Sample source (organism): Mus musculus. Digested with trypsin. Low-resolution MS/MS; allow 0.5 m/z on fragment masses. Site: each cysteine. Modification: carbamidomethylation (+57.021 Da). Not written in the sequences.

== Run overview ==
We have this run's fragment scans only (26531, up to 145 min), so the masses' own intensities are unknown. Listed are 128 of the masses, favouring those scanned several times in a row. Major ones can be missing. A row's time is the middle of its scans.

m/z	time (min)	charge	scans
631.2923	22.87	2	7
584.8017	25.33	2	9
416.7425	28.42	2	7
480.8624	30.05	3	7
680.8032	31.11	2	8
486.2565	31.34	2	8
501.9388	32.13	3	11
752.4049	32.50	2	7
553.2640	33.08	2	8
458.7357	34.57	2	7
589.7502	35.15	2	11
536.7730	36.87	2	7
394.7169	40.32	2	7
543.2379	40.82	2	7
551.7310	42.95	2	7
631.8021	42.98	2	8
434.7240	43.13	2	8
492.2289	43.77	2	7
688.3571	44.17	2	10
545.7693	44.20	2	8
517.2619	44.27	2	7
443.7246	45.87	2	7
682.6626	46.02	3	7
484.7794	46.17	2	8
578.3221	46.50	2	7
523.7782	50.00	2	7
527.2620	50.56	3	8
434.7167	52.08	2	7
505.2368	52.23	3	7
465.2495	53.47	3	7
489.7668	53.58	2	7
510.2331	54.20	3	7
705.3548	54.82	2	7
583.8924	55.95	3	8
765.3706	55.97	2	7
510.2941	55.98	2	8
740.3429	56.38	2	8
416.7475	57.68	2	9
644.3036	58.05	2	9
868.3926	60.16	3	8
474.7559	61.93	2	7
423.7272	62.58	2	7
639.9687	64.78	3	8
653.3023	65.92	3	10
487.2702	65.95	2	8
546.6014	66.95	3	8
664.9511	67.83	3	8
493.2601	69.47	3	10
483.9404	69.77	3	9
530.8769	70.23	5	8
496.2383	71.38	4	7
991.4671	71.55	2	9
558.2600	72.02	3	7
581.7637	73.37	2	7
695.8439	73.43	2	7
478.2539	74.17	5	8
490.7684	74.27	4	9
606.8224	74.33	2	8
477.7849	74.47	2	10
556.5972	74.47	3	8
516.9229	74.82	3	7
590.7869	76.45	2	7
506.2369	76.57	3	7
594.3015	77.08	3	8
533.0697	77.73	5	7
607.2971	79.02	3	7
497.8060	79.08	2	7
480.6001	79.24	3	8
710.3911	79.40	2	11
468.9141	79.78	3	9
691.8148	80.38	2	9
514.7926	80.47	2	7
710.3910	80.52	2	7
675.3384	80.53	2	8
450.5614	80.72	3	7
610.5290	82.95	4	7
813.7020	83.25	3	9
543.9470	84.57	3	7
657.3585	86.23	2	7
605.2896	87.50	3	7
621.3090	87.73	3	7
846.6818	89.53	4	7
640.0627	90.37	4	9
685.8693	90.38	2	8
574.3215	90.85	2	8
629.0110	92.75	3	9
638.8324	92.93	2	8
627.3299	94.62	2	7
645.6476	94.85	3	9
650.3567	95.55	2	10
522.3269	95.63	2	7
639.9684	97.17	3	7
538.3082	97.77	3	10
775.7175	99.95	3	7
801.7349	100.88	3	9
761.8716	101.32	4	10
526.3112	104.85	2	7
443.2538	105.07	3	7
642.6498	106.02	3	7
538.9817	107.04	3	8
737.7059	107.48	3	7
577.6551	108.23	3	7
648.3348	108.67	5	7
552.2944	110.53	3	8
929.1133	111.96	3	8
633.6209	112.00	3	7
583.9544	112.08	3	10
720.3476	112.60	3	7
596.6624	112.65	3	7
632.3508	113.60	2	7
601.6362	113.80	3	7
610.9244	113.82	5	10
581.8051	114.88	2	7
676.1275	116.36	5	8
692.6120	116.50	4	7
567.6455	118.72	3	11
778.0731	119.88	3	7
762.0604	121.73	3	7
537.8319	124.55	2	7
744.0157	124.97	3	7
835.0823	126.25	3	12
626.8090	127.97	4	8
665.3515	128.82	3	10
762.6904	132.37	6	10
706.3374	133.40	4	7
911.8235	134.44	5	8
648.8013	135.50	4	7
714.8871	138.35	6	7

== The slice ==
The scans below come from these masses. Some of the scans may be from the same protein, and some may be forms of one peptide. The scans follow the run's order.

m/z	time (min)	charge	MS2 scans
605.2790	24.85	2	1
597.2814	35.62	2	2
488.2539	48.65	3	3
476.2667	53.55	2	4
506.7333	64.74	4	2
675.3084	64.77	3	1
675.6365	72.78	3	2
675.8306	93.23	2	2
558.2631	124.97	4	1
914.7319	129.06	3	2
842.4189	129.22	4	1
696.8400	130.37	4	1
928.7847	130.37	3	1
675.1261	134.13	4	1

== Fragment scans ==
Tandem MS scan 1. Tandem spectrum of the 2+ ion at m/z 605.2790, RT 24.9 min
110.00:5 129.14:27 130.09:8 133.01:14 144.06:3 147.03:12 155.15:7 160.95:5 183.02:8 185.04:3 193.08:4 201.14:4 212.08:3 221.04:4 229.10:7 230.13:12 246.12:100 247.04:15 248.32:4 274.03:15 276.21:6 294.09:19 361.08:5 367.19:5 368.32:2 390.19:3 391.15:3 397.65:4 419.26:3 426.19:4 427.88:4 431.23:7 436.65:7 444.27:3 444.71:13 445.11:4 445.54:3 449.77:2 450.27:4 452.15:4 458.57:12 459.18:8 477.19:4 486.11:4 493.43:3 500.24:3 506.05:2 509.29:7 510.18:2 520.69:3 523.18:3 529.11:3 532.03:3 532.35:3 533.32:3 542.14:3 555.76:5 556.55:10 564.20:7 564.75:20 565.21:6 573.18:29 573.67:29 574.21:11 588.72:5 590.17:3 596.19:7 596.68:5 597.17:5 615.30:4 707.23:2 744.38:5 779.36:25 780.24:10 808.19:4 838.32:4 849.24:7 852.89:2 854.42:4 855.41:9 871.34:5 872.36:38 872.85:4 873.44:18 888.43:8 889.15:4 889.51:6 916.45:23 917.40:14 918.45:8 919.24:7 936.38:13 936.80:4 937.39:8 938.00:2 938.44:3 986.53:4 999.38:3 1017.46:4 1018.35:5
Ranked matches: {"CISFRDHM[Oxidation]K": 0.99}
Source protein: Serotransferrin (Tf, Q921I1)
Peaks accounted for: 110.00 H immonium | 129.14 y1-H2O | 133.01 a1 | 147.03 y1 | 246.12 a2 | 274.03 b2 | 294.09 y2 | 361.08 b3 | 431.23 y3 | 529.11 y4-NH3 | 779.36 b6 | 780.24 b6+i | 916.45 b7 | 917.40 b7+i | 936.38 y7

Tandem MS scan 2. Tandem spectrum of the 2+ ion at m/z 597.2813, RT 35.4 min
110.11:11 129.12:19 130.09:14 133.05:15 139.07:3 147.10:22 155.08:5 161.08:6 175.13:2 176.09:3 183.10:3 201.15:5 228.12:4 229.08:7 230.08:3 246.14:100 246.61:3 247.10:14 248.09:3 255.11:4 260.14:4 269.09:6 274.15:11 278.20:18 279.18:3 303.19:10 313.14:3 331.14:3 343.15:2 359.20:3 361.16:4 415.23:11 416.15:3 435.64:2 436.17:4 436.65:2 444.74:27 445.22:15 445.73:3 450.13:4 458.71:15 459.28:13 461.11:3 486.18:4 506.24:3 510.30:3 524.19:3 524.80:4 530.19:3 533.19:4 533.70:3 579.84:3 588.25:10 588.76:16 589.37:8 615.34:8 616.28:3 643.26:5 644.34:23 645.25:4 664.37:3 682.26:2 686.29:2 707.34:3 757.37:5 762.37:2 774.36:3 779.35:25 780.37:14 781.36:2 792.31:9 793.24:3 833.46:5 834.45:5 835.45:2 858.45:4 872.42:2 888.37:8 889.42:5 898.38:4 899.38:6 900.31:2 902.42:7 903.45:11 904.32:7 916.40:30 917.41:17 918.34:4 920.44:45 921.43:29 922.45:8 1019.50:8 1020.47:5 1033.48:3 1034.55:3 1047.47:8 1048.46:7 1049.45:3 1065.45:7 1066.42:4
Against scan 1, the neutral mass is about 16.00 Da lighter. The peaks in common include that scan's b2, b3, b6, b7 and y1. Shifted by that mass: that scan's y2 to 278.20, y3 to 415.23, y7 to 920.44.
Ranked matches: {"CISFRDHMK": 0.99}
Source protein: Serotransferrin (Tf, Q921I1)
Peaks accounted for: 110.11 H immonium | 129.12 y1-H2O | 133.05 a1 | 147.10 y1 | 246.14 a2 | 260.14 y2-H2O | 274.15 b2 | 278.20 y2 | 343.15 b3-H2O | 361.16 b3 | 415.23 y3 | 416.15 y3+i | 458.71 b7^2 | 530.19 y4 | 588.25 p-H2O^2 | 664.37 b5 | 686.29 y5 | 762.37 b6-NH3 | 779.35 b6 | 780.37 b6+i | 833.46 y6 | 888.37 a7 | 898.38 b7-H2O | 899.38 b7-NH3 | 900.31 b7-NH3+i | 902.42 y7-H2O | 903.45 y7-NH3 | 904.32 y7-NH3+i | 916.40 b7 | 917.41 b7+i | 920.44 y7 | 921.43 y7+i | 1019.50 a8 | 1033.48 y8 | 1047.47 b8

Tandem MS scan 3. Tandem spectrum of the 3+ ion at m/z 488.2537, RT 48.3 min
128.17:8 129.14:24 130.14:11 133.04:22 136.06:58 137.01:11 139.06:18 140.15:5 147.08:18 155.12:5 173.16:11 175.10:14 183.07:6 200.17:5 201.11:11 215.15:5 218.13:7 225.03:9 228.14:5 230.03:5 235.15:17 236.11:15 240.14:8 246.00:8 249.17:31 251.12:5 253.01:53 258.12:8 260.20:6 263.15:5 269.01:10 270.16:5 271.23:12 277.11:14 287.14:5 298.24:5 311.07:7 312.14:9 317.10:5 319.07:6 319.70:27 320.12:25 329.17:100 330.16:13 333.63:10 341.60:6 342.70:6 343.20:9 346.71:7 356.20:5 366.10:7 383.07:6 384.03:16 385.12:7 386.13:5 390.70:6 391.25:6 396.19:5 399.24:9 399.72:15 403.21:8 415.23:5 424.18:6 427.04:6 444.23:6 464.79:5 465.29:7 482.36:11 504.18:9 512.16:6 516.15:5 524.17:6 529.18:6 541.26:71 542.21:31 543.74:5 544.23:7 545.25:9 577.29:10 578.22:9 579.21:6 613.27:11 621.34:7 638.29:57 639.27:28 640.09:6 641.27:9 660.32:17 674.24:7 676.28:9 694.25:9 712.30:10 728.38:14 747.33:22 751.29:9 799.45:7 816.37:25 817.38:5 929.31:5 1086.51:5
Ranked matches: {"DHMKTVLPPDGPR": 0.99}
Source protein: Serotransferrin (Tf, Q921I1)
Peaks accounted for: 175.10 y1 | 225.03 a2 | 235.15 b2-H2O | 253.01 b2 | 271.23 y5^2 | 312.14 y3-NH3 | 319.70 y6^2 | 329.17 y3 | 356.20 a3 | 366.10 b3-H2O | 384.03 b3 | 444.23 y4 | 482.36 p-H2O^3 | 512.16 b4 | 524.17 y5-NH3 | 541.26 y5 | 542.21 y5+i | 613.27 b5 | 638.29 y6 | 639.27 y6+i | 712.30 b6 | 751.29 y7

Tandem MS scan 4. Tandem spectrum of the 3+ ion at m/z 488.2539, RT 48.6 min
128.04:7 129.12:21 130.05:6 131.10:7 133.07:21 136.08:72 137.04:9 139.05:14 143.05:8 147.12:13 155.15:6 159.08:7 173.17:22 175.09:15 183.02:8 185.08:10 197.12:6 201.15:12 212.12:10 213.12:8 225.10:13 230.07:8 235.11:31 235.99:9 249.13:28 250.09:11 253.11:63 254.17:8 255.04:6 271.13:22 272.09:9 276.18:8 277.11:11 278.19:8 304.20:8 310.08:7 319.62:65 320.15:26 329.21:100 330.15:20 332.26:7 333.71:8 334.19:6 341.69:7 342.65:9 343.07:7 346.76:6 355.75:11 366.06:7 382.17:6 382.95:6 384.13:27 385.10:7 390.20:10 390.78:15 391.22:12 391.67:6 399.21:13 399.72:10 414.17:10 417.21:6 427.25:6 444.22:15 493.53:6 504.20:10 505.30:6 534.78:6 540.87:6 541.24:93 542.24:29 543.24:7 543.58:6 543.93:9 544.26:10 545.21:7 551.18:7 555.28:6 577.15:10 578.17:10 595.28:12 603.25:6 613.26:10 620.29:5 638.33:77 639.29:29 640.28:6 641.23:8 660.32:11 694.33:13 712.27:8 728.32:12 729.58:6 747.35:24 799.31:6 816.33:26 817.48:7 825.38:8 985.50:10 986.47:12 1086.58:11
Same precursor as scan 3 and at about the same time. Recurring here: scan 3's b6, y1, y3, y4, y5, y5^2, y6 and y6^2.
Ranked matches: {"DHMKTVLPPDGPR": 0.99}
Source protein: Serotransferrin (Tf, Q921I1)
Peaks accounted for: 175.09 y1 | 225.10 a2 | 235.11 b2-H2O | 253.11 b2 | 271.13 y5^2 | 319.62 y6^2 | 329.21 y3 | 384.13 b3 | 385.10 b3+i | 427.25 y4-NH3 | 444.22 y4 | 541.24 y5 | 542.24 y5+i | 595.28 b5-H2O | 613.26 b5 | 620.29 y6-H2O | 638.33 y6 | 639.29 y6+i | 694.33 b6-H2O | 712.27 b6 | 825.38 b7

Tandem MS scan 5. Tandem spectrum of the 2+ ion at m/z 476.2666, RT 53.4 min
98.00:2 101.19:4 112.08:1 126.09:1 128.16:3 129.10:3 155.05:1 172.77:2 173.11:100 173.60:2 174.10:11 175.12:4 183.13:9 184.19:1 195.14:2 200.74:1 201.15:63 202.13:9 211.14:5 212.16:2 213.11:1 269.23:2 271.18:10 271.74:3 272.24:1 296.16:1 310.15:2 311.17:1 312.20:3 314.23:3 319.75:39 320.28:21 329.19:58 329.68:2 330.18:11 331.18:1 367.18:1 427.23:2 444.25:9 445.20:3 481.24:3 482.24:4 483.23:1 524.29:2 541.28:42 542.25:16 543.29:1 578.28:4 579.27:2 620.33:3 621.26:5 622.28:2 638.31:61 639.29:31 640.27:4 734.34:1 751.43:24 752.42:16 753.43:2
Relative to scan 3, the neutral mass is about 511.22 Da lighter. Shared peaks include that scan's y1, y3, y4, y5, y5^2, y6, y6^2 and y7. Shifted by that mass: that scan's b6 to 201.15 (b2 here).
Ranked matches: {"TVLPPDGPR": 0.99}
Source protein: Serotransferrin (Tf, Q921I1)
Peaks accounted for: 173.11 a2 | 175.12 y1 | 183.13 b2-H2O | 201.15 b2 | 271.18 y5^2 | 312.20 y3-NH3 | 314.23 b3 | 319.75 y6^2 | 329.19 y3 | 444.25 y4 | 445.20 y4+i | 524.29 y5-NH3 | 541.28 y5 | 542.25 y5+i | 620.33 y6-H2O | 621.26 y6-NH3 | 622.28 y6-NH3+i | 638.31 y6 | 639.29 y6+i | 751.43 y7

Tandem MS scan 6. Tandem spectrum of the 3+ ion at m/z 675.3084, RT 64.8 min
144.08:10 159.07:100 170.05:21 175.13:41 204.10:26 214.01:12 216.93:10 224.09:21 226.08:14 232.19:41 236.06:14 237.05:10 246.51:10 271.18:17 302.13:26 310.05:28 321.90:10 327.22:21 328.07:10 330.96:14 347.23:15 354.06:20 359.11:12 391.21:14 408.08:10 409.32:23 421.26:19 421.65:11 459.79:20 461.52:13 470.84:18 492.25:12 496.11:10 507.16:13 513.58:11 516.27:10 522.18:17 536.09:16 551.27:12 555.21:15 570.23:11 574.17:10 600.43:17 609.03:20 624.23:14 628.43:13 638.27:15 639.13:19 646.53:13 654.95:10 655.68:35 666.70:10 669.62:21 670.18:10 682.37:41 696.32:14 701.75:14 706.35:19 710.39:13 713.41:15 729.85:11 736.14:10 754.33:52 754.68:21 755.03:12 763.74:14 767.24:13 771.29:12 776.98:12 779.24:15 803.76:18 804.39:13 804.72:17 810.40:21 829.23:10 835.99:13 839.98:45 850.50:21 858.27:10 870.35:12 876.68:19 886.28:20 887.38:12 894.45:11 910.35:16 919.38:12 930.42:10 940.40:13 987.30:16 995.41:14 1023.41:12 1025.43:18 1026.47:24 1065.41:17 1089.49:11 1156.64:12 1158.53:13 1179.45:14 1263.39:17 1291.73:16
Ranked matches: {"WCAVSEHENTKCISFR": 0.99}
Source protein: Serotransferrin (Tf, Q921I1)
Peaks accounted for: 159.07 W immonium | 175.13 y1 | 347.23 b2 | 391.21 y3-H2O | 409.32 y3 | 513.58 y8^2 | 522.18 y4 | 646.53 y10^2 | 669.62 p-H2O^3 | 682.37 y5 | 754.33 y12^2 | 810.40 y6 | 870.35 b7 | 919.38 y15^2 | 1025.43 y8 | 1291.73 y10

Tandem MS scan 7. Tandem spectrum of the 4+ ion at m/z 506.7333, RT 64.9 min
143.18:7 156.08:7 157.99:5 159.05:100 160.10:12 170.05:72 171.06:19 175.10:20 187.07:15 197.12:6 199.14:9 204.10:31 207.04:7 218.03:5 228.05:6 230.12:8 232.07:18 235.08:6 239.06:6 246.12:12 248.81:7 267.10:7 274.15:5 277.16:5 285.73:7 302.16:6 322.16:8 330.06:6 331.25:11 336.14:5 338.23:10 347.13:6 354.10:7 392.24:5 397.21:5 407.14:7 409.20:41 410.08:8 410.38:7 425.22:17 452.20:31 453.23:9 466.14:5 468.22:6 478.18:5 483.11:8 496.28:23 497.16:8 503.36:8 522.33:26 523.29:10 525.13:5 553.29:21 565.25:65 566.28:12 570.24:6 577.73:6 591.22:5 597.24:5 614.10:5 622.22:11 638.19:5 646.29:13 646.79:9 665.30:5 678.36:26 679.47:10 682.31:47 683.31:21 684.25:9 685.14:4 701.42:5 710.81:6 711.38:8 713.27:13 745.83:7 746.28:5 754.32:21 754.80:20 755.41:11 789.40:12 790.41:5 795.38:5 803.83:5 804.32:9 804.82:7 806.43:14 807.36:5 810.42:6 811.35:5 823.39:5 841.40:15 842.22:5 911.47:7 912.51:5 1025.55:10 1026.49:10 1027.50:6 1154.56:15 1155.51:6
The same neutral mass as scan 6, at another charge and at about the same time. The peaks in common include that scan's y1, y3, y4, y5, y6, y8, y10^2 and y12^2.
Ranked matches: {"WCAVSEHENTKCISFR": 0.99}
Source protein: Serotransferrin (Tf, Q921I1)
Peaks accounted for: 159.05 W immonium | 175.10 y1 | 322.16 y2 | 347.13 b2 | 409.20 y3 | 410.08 y3+i | 522.33 y4 | 523.29 y4+i | 577.73 y9^2 | 646.29 y10^2 | 665.30 y5-NH3 | 682.31 y5 | 683.31 y5+i | 710.81 y11^2 | 754.32 y12^2 | 804.32 y13^2 | 810.42 y6 | 911.47 y7 | 1025.55 y8 | 1154.56 y9 | 1155.51 y9+i

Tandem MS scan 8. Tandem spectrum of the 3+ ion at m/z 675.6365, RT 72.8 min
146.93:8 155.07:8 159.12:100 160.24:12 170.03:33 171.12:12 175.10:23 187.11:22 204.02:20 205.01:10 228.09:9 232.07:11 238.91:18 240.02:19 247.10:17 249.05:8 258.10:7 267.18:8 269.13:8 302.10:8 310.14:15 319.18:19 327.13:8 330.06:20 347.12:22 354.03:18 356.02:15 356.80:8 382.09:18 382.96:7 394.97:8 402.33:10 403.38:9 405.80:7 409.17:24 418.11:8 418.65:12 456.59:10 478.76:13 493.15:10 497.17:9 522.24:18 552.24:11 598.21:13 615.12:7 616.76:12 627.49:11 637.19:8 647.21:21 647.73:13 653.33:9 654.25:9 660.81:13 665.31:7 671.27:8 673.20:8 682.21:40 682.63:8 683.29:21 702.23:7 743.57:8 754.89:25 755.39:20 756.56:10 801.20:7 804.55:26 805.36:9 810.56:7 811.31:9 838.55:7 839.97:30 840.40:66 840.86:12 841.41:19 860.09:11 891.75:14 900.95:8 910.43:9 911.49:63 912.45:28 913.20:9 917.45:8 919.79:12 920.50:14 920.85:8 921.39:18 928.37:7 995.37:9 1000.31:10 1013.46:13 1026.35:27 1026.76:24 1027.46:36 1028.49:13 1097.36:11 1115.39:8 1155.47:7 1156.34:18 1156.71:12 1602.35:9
Relative to scan 7, the neutral mass is about 0.98 Da heavier. Recurring here: that scan's b2, y1, y3, y4, y5, y6, y7 and y13^2.
Ranked matches: {"WCAVSEHEN[Deamidated]TKCISFR": 0.98}
Source protein: Serotransferrin (Tf, Q921I1)
Peaks accounted for: 159.12 W immonium | 175.10 y1 | 319.18 a2 | 347.12 b2 | 405.80 y6^2 | 409.17 y3 | 418.11 b3 | 522.24 y4 | 665.31 y5-NH3 | 682.21 y5 | 702.23 y11-H2O^2 | 754.89 y12^2 | 804.55 y13^2 | 810.56 y6 | 839.97 y14^2 | 911.49 y7 | 912.45 y7+i | 919.79 y15^2 | 1026.35 y8 | 1155.47 y9

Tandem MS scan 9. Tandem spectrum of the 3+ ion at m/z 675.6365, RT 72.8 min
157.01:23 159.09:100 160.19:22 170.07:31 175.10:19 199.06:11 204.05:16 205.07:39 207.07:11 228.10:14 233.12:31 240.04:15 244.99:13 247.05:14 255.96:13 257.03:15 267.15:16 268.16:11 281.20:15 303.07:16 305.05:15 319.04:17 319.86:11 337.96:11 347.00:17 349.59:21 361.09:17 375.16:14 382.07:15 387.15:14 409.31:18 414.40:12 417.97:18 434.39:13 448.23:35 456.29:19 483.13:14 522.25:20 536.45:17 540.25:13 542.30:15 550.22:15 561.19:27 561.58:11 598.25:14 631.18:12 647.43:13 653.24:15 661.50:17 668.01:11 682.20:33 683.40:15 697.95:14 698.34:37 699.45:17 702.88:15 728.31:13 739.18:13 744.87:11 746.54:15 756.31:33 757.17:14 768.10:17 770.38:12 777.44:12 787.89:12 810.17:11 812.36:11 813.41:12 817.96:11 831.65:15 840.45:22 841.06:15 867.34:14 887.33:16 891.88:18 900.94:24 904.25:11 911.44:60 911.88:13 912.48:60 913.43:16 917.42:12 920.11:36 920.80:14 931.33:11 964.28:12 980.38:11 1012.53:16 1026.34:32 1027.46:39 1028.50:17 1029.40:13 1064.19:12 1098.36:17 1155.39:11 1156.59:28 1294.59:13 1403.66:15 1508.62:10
Same precursor as scan 8 and at about the same time. Shared peaks include that scan's y1, y3, y4, y5, y7, y8, y9 and y15^2.
Ranked matches: {"WCAVSEHEN[Deamidated]TKCISFR": 0.99}
Source protein: Serotransferrin (Tf, Q921I1)
Peaks accounted for: 159.09 W immonium | 175.10 y1 | 205.07 y3^2 | 319.04 a2 | 347.00 b2 | 409.31 y3 | 417.97 b3 | 522.25 y4 | 682.20 y5 | 911.44 y7 | 920.11 y15^2 | 1026.34 y8 | 1155.39 y9 | 1508.62 y12

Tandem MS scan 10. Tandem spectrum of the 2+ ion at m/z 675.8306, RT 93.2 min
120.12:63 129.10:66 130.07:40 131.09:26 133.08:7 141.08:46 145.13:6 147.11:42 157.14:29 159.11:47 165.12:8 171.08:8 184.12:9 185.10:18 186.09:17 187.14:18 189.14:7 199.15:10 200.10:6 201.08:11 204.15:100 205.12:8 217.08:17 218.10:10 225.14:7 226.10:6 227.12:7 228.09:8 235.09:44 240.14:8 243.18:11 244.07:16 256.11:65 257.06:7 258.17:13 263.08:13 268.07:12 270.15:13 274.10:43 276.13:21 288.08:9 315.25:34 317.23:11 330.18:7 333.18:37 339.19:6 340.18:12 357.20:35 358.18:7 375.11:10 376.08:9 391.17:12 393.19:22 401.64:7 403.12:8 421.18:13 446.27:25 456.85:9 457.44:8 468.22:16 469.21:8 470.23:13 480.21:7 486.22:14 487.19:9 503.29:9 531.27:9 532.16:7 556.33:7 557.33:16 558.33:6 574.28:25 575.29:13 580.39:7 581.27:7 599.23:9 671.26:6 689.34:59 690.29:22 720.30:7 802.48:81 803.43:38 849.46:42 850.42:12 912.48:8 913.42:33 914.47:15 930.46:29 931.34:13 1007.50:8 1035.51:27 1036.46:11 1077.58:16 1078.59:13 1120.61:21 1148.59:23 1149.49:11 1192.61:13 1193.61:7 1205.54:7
Ranked matches: {"GTDFQLN[Deamidated]QLEGK": 0.85, "GTDFQLNQ[Deamidated]LEGK": 0.10}
Source protein: Serotransferrin (Tf, Q921I1)
Peaks accounted for, assuming the first: 120.12 F immonium | 129.10 y1-H2O | 141.08 b2-H2O | 147.11 y1 | 159.11 b2 | 187.14 y2-NH3 | 204.15 y2 | 256.11 b3-H2O | 274.10 b3 | 333.18 y3 | 393.19 a4 | 401.64 y7^2 | 403.12 b4-H2O | 421.18 b4 | 446.27 y4 | 531.27 b5-H2O | 556.33 y5-H2O | 557.33 y5-NH3 | 558.33 y5-NH3+i | 574.28 y5 | 671.26 y6-H2O | 689.34 y6 | 690.29 y6+i | 802.48 y7 | 803.43 y7+i | 912.48 y8-H2O | 913.42 y8-NH3 | 914.47 y8-NH3+i | 930.46 y8 | 931.34 y8+i | 1077.58 y9 | 1078.59 y9+i | 1192.61 y10 | 1193.61 y10+i

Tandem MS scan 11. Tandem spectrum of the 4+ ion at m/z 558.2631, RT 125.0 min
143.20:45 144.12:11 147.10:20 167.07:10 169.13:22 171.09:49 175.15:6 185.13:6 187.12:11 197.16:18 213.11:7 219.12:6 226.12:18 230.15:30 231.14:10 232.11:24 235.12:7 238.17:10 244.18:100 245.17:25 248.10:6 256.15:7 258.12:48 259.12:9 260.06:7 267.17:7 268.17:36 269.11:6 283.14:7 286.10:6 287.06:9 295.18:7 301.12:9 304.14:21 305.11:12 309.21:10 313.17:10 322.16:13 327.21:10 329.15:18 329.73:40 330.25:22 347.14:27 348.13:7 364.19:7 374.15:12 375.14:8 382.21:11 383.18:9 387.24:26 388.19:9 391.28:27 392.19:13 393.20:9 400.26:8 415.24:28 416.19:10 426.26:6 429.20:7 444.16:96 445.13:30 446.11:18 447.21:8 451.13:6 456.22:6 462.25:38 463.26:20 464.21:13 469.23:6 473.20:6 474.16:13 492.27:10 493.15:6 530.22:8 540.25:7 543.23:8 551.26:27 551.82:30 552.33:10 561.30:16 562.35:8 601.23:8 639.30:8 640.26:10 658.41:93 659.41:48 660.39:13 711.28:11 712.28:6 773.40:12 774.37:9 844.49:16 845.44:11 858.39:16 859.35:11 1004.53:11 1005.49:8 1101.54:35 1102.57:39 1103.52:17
Ranked matches: {"AVSSFFSGSCVPCADPVAFPK": 0.99}
Source protein: Serotransferrin (Tf, Q921I1)
Peaks accounted for: 143.20 a2 | 147.10 y1 | 171.09 b2 | 226.12 y2-H2O | 230.15 a3 | 244.18 y2 | 258.12 b3 | 327.21 b4-H2O | 329.73 y6^2 | 387.24 y7^2 | 391.28 y3 | 462.25 y4 | 492.27 b5 | 551.26 y10^2 | 561.30 y5 | 639.30 b6 | 658.41 y6 | 659.41 y6+i | 773.40 y7 | 844.49 y8 | 1004.53 y9 | 1005.49 y9+i | 1101.54 y10

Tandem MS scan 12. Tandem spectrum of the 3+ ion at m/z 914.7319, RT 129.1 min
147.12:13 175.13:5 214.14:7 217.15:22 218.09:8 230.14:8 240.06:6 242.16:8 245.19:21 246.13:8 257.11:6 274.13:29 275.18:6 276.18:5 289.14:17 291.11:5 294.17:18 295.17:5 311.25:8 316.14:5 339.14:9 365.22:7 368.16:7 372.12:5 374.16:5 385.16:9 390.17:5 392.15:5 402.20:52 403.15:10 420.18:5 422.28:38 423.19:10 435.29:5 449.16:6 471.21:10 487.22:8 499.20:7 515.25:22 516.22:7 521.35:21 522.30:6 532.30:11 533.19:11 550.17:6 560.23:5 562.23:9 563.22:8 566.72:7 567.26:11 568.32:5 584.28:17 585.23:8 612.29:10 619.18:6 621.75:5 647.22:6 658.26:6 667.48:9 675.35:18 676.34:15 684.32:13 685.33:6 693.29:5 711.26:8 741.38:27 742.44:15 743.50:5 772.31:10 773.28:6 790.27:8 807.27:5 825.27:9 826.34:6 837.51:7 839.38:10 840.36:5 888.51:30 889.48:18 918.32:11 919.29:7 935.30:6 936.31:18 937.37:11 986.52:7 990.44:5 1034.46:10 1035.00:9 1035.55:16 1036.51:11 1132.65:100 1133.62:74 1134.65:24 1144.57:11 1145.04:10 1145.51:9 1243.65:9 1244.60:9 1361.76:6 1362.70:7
Ranked matches: {"LCQLCPGCGCSSTQ[Deamidated]PFFGYVGAFK": 0.75, "LCQ[Deamidated]LCPGCGCSSTQPFFGYVGAFK": 0.10, "another sequence or form": 0.15}
Source protein: Serotransferrin (Tf, Q921I1), if the peptide is right
Peaks accounted for, assuming the first: 147.12 y1 | 274.13 b2 | 294.17 y2 | 365.22 y3 | 374.16 a3 | 385.16 b3-NH3 | 402.20 b3 | 403.15 b3+i | 422.28 y4 | 423.19 y4+i | 515.25 b4 | 516.22 b4+i | 521.35 y5 | 522.30 y5+i | 658.26 b5-NH3 | 675.35 b5 | 684.32 y6 | 685.33 y6+i | 741.38 y7 | 742.44 y7+i | 772.31 b6 | 773.28 b6+i | 888.51 y8 | 889.48 y8+i | 1034.46 y19^2 | 1035.55 y9 | 1036.51 y9+i | 1132.65 y10 | 1133.62 y10+i | 1243.65 y11-H2O | 1244.60 y11-NH3 | 1362.70 y12

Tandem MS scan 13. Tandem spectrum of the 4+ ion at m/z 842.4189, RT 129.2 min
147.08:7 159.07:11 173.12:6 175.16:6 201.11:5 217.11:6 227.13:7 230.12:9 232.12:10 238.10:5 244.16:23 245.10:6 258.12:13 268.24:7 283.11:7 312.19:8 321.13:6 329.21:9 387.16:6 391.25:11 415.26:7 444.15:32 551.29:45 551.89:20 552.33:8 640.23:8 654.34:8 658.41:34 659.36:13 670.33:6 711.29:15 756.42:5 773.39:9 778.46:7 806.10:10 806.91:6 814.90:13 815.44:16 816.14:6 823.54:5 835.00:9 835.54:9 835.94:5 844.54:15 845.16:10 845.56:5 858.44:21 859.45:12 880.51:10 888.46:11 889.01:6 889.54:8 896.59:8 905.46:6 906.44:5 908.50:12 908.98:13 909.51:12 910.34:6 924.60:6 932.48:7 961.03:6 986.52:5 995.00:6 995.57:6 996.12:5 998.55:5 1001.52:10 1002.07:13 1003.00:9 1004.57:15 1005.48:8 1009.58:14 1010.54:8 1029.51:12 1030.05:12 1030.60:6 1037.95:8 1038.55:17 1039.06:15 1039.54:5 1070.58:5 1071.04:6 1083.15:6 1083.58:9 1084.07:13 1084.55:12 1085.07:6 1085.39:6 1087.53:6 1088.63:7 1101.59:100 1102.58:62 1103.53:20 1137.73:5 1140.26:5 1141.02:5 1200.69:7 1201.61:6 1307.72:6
Compared with scan 11, this peptide measures about 1136.62 Da heavier. Recurring here: scan 11's y2, y3, y6, y7, y8, y9, y10 and y10^2. Moved by the same mass: scan 11's b2 to 1307.72 (b12 here).
Ranked matches: {"LSEPRSPLEKAVSSFFSGSCVPCADPVAFPK": 0.99}
Source protein: Serotransferrin (Tf, Q921I1)
Peaks accounted for: 147.08 y1 | 173.12 a2 | 201.11 b2 | 244.16 y2 | 312.19 b3-H2O | 391.25 y3 | 551.29 y10^2 | 658.41 y6 | 659.36 y6+i | 670.33 b6 | 773.39 y7 | 806.10 b15-H2O^2 | 814.90 b15^2 | 844.54 y8 | 880.51 b8 | 888.46 b16^2 | 986.52 y9-H2O | 1004.57 y9 | 1005.48 y9+i | 1009.58 b9 | 1010.54 b9+i | 1083.58 y10-H2O | 1084.07 b20^2 | 1101.59 y10 | 1102.58 y10+i | 1137.73 b10 | 1200.69 y11 | 1201.61 y11+i | 1307.72 b12

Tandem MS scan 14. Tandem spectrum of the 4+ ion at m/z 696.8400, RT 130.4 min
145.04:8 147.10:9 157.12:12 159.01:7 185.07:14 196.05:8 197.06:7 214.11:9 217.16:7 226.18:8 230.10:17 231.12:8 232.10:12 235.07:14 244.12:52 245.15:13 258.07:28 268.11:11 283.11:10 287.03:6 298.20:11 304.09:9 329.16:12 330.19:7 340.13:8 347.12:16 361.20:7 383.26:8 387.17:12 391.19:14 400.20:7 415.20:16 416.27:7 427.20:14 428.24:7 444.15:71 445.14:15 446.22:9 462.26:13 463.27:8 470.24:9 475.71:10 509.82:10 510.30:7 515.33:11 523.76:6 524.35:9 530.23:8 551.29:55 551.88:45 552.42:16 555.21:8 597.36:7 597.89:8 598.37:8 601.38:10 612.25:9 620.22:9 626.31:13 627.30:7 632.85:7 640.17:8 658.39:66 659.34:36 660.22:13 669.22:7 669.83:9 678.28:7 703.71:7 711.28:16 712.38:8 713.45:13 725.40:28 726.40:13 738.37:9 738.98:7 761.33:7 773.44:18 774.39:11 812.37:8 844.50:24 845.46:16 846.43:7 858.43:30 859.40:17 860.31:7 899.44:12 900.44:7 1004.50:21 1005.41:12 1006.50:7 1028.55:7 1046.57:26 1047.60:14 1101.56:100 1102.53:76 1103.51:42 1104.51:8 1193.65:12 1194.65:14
Against scan 11, this peptide measures about 554.31 Da heavier. The peaks in common include that scan's y4, y6, y7, y7^2, y8, y9, y10 and y10^2. Shifted by that mass: scan 11's b2 to 725.40 (b7 here), b3 to 812.37 (b8 here), b5 to 1046.57 (b10 here), b6 to 1193.65 (b11 here).
Ranked matches: {"SPLEKAVSSFFSGSCVPCADPVAFPK": 0.99}
Source protein: Serotransferrin (Tf, Q921I1)
Peaks accounted for: 147.10 y1 | 157.12 a2 | 185.07 b2 | 226.18 y2-H2O | 244.12 y2 | 298.20 b3 | 387.17 y7^2 | 391.19 y3 | 427.20 b4 | 462.26 y4 | 523.76 b10^2 | 551.29 y10^2 | 555.21 b5 | 597.36 b11^2 | 598.37 a6 | 626.31 b6 | 658.39 y6 | 659.34 y6+i | 669.83 b13^2 | 725.40 b7 | 726.40 b7+i | 773.44 y7 | 774.39 y7+i | 812.37 b8 | 844.50 y8 | 845.46 y8+i | 899.44 b9 | 900.44 b9+i | 1004.50 y9 | 1005.41 y9+i | 1028.55 b10-H2O | 1046.57 b10 | 1047.60 b10+i | 1101.56 y10 | 1102.53 y10+i | 1193.65 b11

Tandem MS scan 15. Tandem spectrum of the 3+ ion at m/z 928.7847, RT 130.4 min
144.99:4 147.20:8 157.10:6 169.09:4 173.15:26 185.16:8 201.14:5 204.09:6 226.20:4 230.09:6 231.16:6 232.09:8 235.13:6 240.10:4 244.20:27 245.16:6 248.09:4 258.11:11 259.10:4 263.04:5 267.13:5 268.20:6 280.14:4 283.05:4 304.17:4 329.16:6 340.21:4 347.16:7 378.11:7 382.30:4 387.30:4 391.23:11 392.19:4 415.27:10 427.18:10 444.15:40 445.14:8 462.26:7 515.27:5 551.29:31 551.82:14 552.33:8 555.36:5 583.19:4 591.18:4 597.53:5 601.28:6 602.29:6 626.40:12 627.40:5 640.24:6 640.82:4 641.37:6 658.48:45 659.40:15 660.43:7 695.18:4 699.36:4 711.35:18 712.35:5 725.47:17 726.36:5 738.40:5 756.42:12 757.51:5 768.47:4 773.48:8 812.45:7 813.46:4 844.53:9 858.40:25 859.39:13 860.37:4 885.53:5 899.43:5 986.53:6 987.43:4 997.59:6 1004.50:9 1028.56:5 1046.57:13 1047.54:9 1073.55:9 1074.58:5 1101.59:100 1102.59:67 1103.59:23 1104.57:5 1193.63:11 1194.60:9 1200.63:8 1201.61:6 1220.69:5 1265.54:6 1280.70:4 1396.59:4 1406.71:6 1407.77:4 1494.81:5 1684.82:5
The same neutral mass as scan 14, in a different charge state and at about the same time. Recurring here: scan 14's y4, y6, y7, y7^2, y8, y9, y10 and y10^2.
Ranked matches: {"SPLEKAVSSFFSGSCVPCADPVAFPK": 0.99}
Source protein: Serotransferrin (Tf, Q921I1)
Peaks accounted for: 147.20 y1 | 157.10 a2 | 185.16 b2 | 226.20 y2-H2O | 232.09 y4^2 | 244.20 y2 | 387.30 y7^2 | 391.23 y3 | 392.19 y3+i | 427.18 b4 | 444.15 y4-H2O | 445.14 y4-H2O+i | 462.26 y4 | 551.29 y10^2 | 555.36 b5 | 626.40 b6 | 627.40 b6+i | 640.82 b12^2 | 658.48 y6 | 659.40 y6+i | 725.47 b7 | 726.36 b7+i | 756.42 y7-NH3 | 757.51 y7-NH3+i | 773.48 y7 | 812.45 b8 | 813.46 b8+i | 844.53 y8 | 899.43 b9 | 986.53 y9-H2O | 987.43 y9-H2O+i | 1004.50 y9 | 1028.56 b10-H2O | 1046.57 b10 | 1047.54 b10+i | 1101.59 y10 | 1102.59 y10+i | 1193.63 b11 | 1194.60 b11+i | 1200.63 y11 | 1201.61 y11+i | 1280.70 b12 | 1406.71 b14-H2O | 1407.77 b14-H2O+i

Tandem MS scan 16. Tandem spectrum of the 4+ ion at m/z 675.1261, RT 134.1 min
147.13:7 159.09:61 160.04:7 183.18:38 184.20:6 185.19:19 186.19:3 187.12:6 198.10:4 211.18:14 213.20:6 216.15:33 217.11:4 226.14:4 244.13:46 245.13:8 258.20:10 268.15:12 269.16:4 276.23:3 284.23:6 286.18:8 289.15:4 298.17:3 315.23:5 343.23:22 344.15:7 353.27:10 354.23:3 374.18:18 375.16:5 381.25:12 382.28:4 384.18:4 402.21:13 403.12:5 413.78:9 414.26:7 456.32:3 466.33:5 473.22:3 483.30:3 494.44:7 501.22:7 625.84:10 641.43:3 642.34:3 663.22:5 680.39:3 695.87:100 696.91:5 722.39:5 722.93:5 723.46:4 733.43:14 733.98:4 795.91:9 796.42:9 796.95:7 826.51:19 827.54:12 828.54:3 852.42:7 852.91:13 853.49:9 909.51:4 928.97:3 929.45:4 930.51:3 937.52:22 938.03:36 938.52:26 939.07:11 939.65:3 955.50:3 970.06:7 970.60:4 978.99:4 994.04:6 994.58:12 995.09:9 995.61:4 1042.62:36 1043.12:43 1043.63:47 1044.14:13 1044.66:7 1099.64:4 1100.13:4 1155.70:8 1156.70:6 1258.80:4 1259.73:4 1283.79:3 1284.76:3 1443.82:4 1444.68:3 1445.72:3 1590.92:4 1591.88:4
Ranked matches: {"SAGWVIPIGLLFCKLSEPRSPLEK": 0.99}
Source protein: Serotransferrin (Tf, Q921I1)
Peaks accounted for: 147.13 y1 | 198.10 b3-H2O | 216.15 b3 | 244.13 y4^2 | 258.20 y2-H2O | 276.23 y2 | 374.18 a4 | 384.18 b4-H2O | 402.21 b4 | 403.12 b4+i | 413.78 y7^2 | 483.30 b5-H2O | 501.22 b5 | 695.87 y18^3 | 722.39 y12^2 | 733.43 y19^3 | 795.91 y13^2 | 826.51 y7 | 827.54 y7+i | 852.91 y14^2 | 853.49 a9 | 937.52 y16^2 or y8-H2O | 938.52 y8-NH3 | 955.50 y8 | 994.04 y17^2 | 994.58 b10 | 1042.62 y9 | 1155.70 y10 | 1156.70 y10+i | 1283.79 y11 | 1284.76 y11+i | 1443.82 y12 | 1444.68 y12+i | 1590.92 y13 | 1591.88 y13+i

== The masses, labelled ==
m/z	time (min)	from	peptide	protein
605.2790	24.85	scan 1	CISFRDHM[Oxidation]K	Tf
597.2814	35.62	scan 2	CISFRDHMK	Tf
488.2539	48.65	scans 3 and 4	DHMKTVLPPDGPR	Tf
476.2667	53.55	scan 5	TVLPPDGPR	Tf
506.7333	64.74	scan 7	WCAVSEHENTKCISFR	Tf
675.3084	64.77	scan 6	WCAVSEHENTKCISFR	Tf
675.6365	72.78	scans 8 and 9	WCAVSEHEN[Deamidated]TKCISFR	Tf
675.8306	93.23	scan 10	GTDFQLN[Deamidated]QLEGK (site uncertain)	Tf
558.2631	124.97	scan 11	AVSSFFSGSCVPCADPVAFPK	Tf
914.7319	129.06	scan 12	LCQLCPGCGCSSTQ[Deamidated]PFFGYVGAFK (uncertain)	Tf, if the peptide is right
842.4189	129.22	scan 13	LSEPRSPLEKAVSSFFSGSCVPCADPVAFPK	Tf
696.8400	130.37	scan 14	SPLEKAVSSFFSGSCVPCADPVAFPK	Tf
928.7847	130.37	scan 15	SPLEKAVSSFFSGSCVPCADPVAFPK	Tf
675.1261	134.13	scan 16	SAGWVIPIGLLFCKLSEPRSPLEK	Tf

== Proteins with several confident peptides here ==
- Scans 1, 2, 3, 4, 5, 6, 7, 8, 9, 10, 11, 13, 14, 15 and 16: 9 peptides of Serotransferrin (Tf, Q921I1). These scans cover residues 27-55, 123-134 and 144-188 of its 697 residues. Scan 12 may belong here too.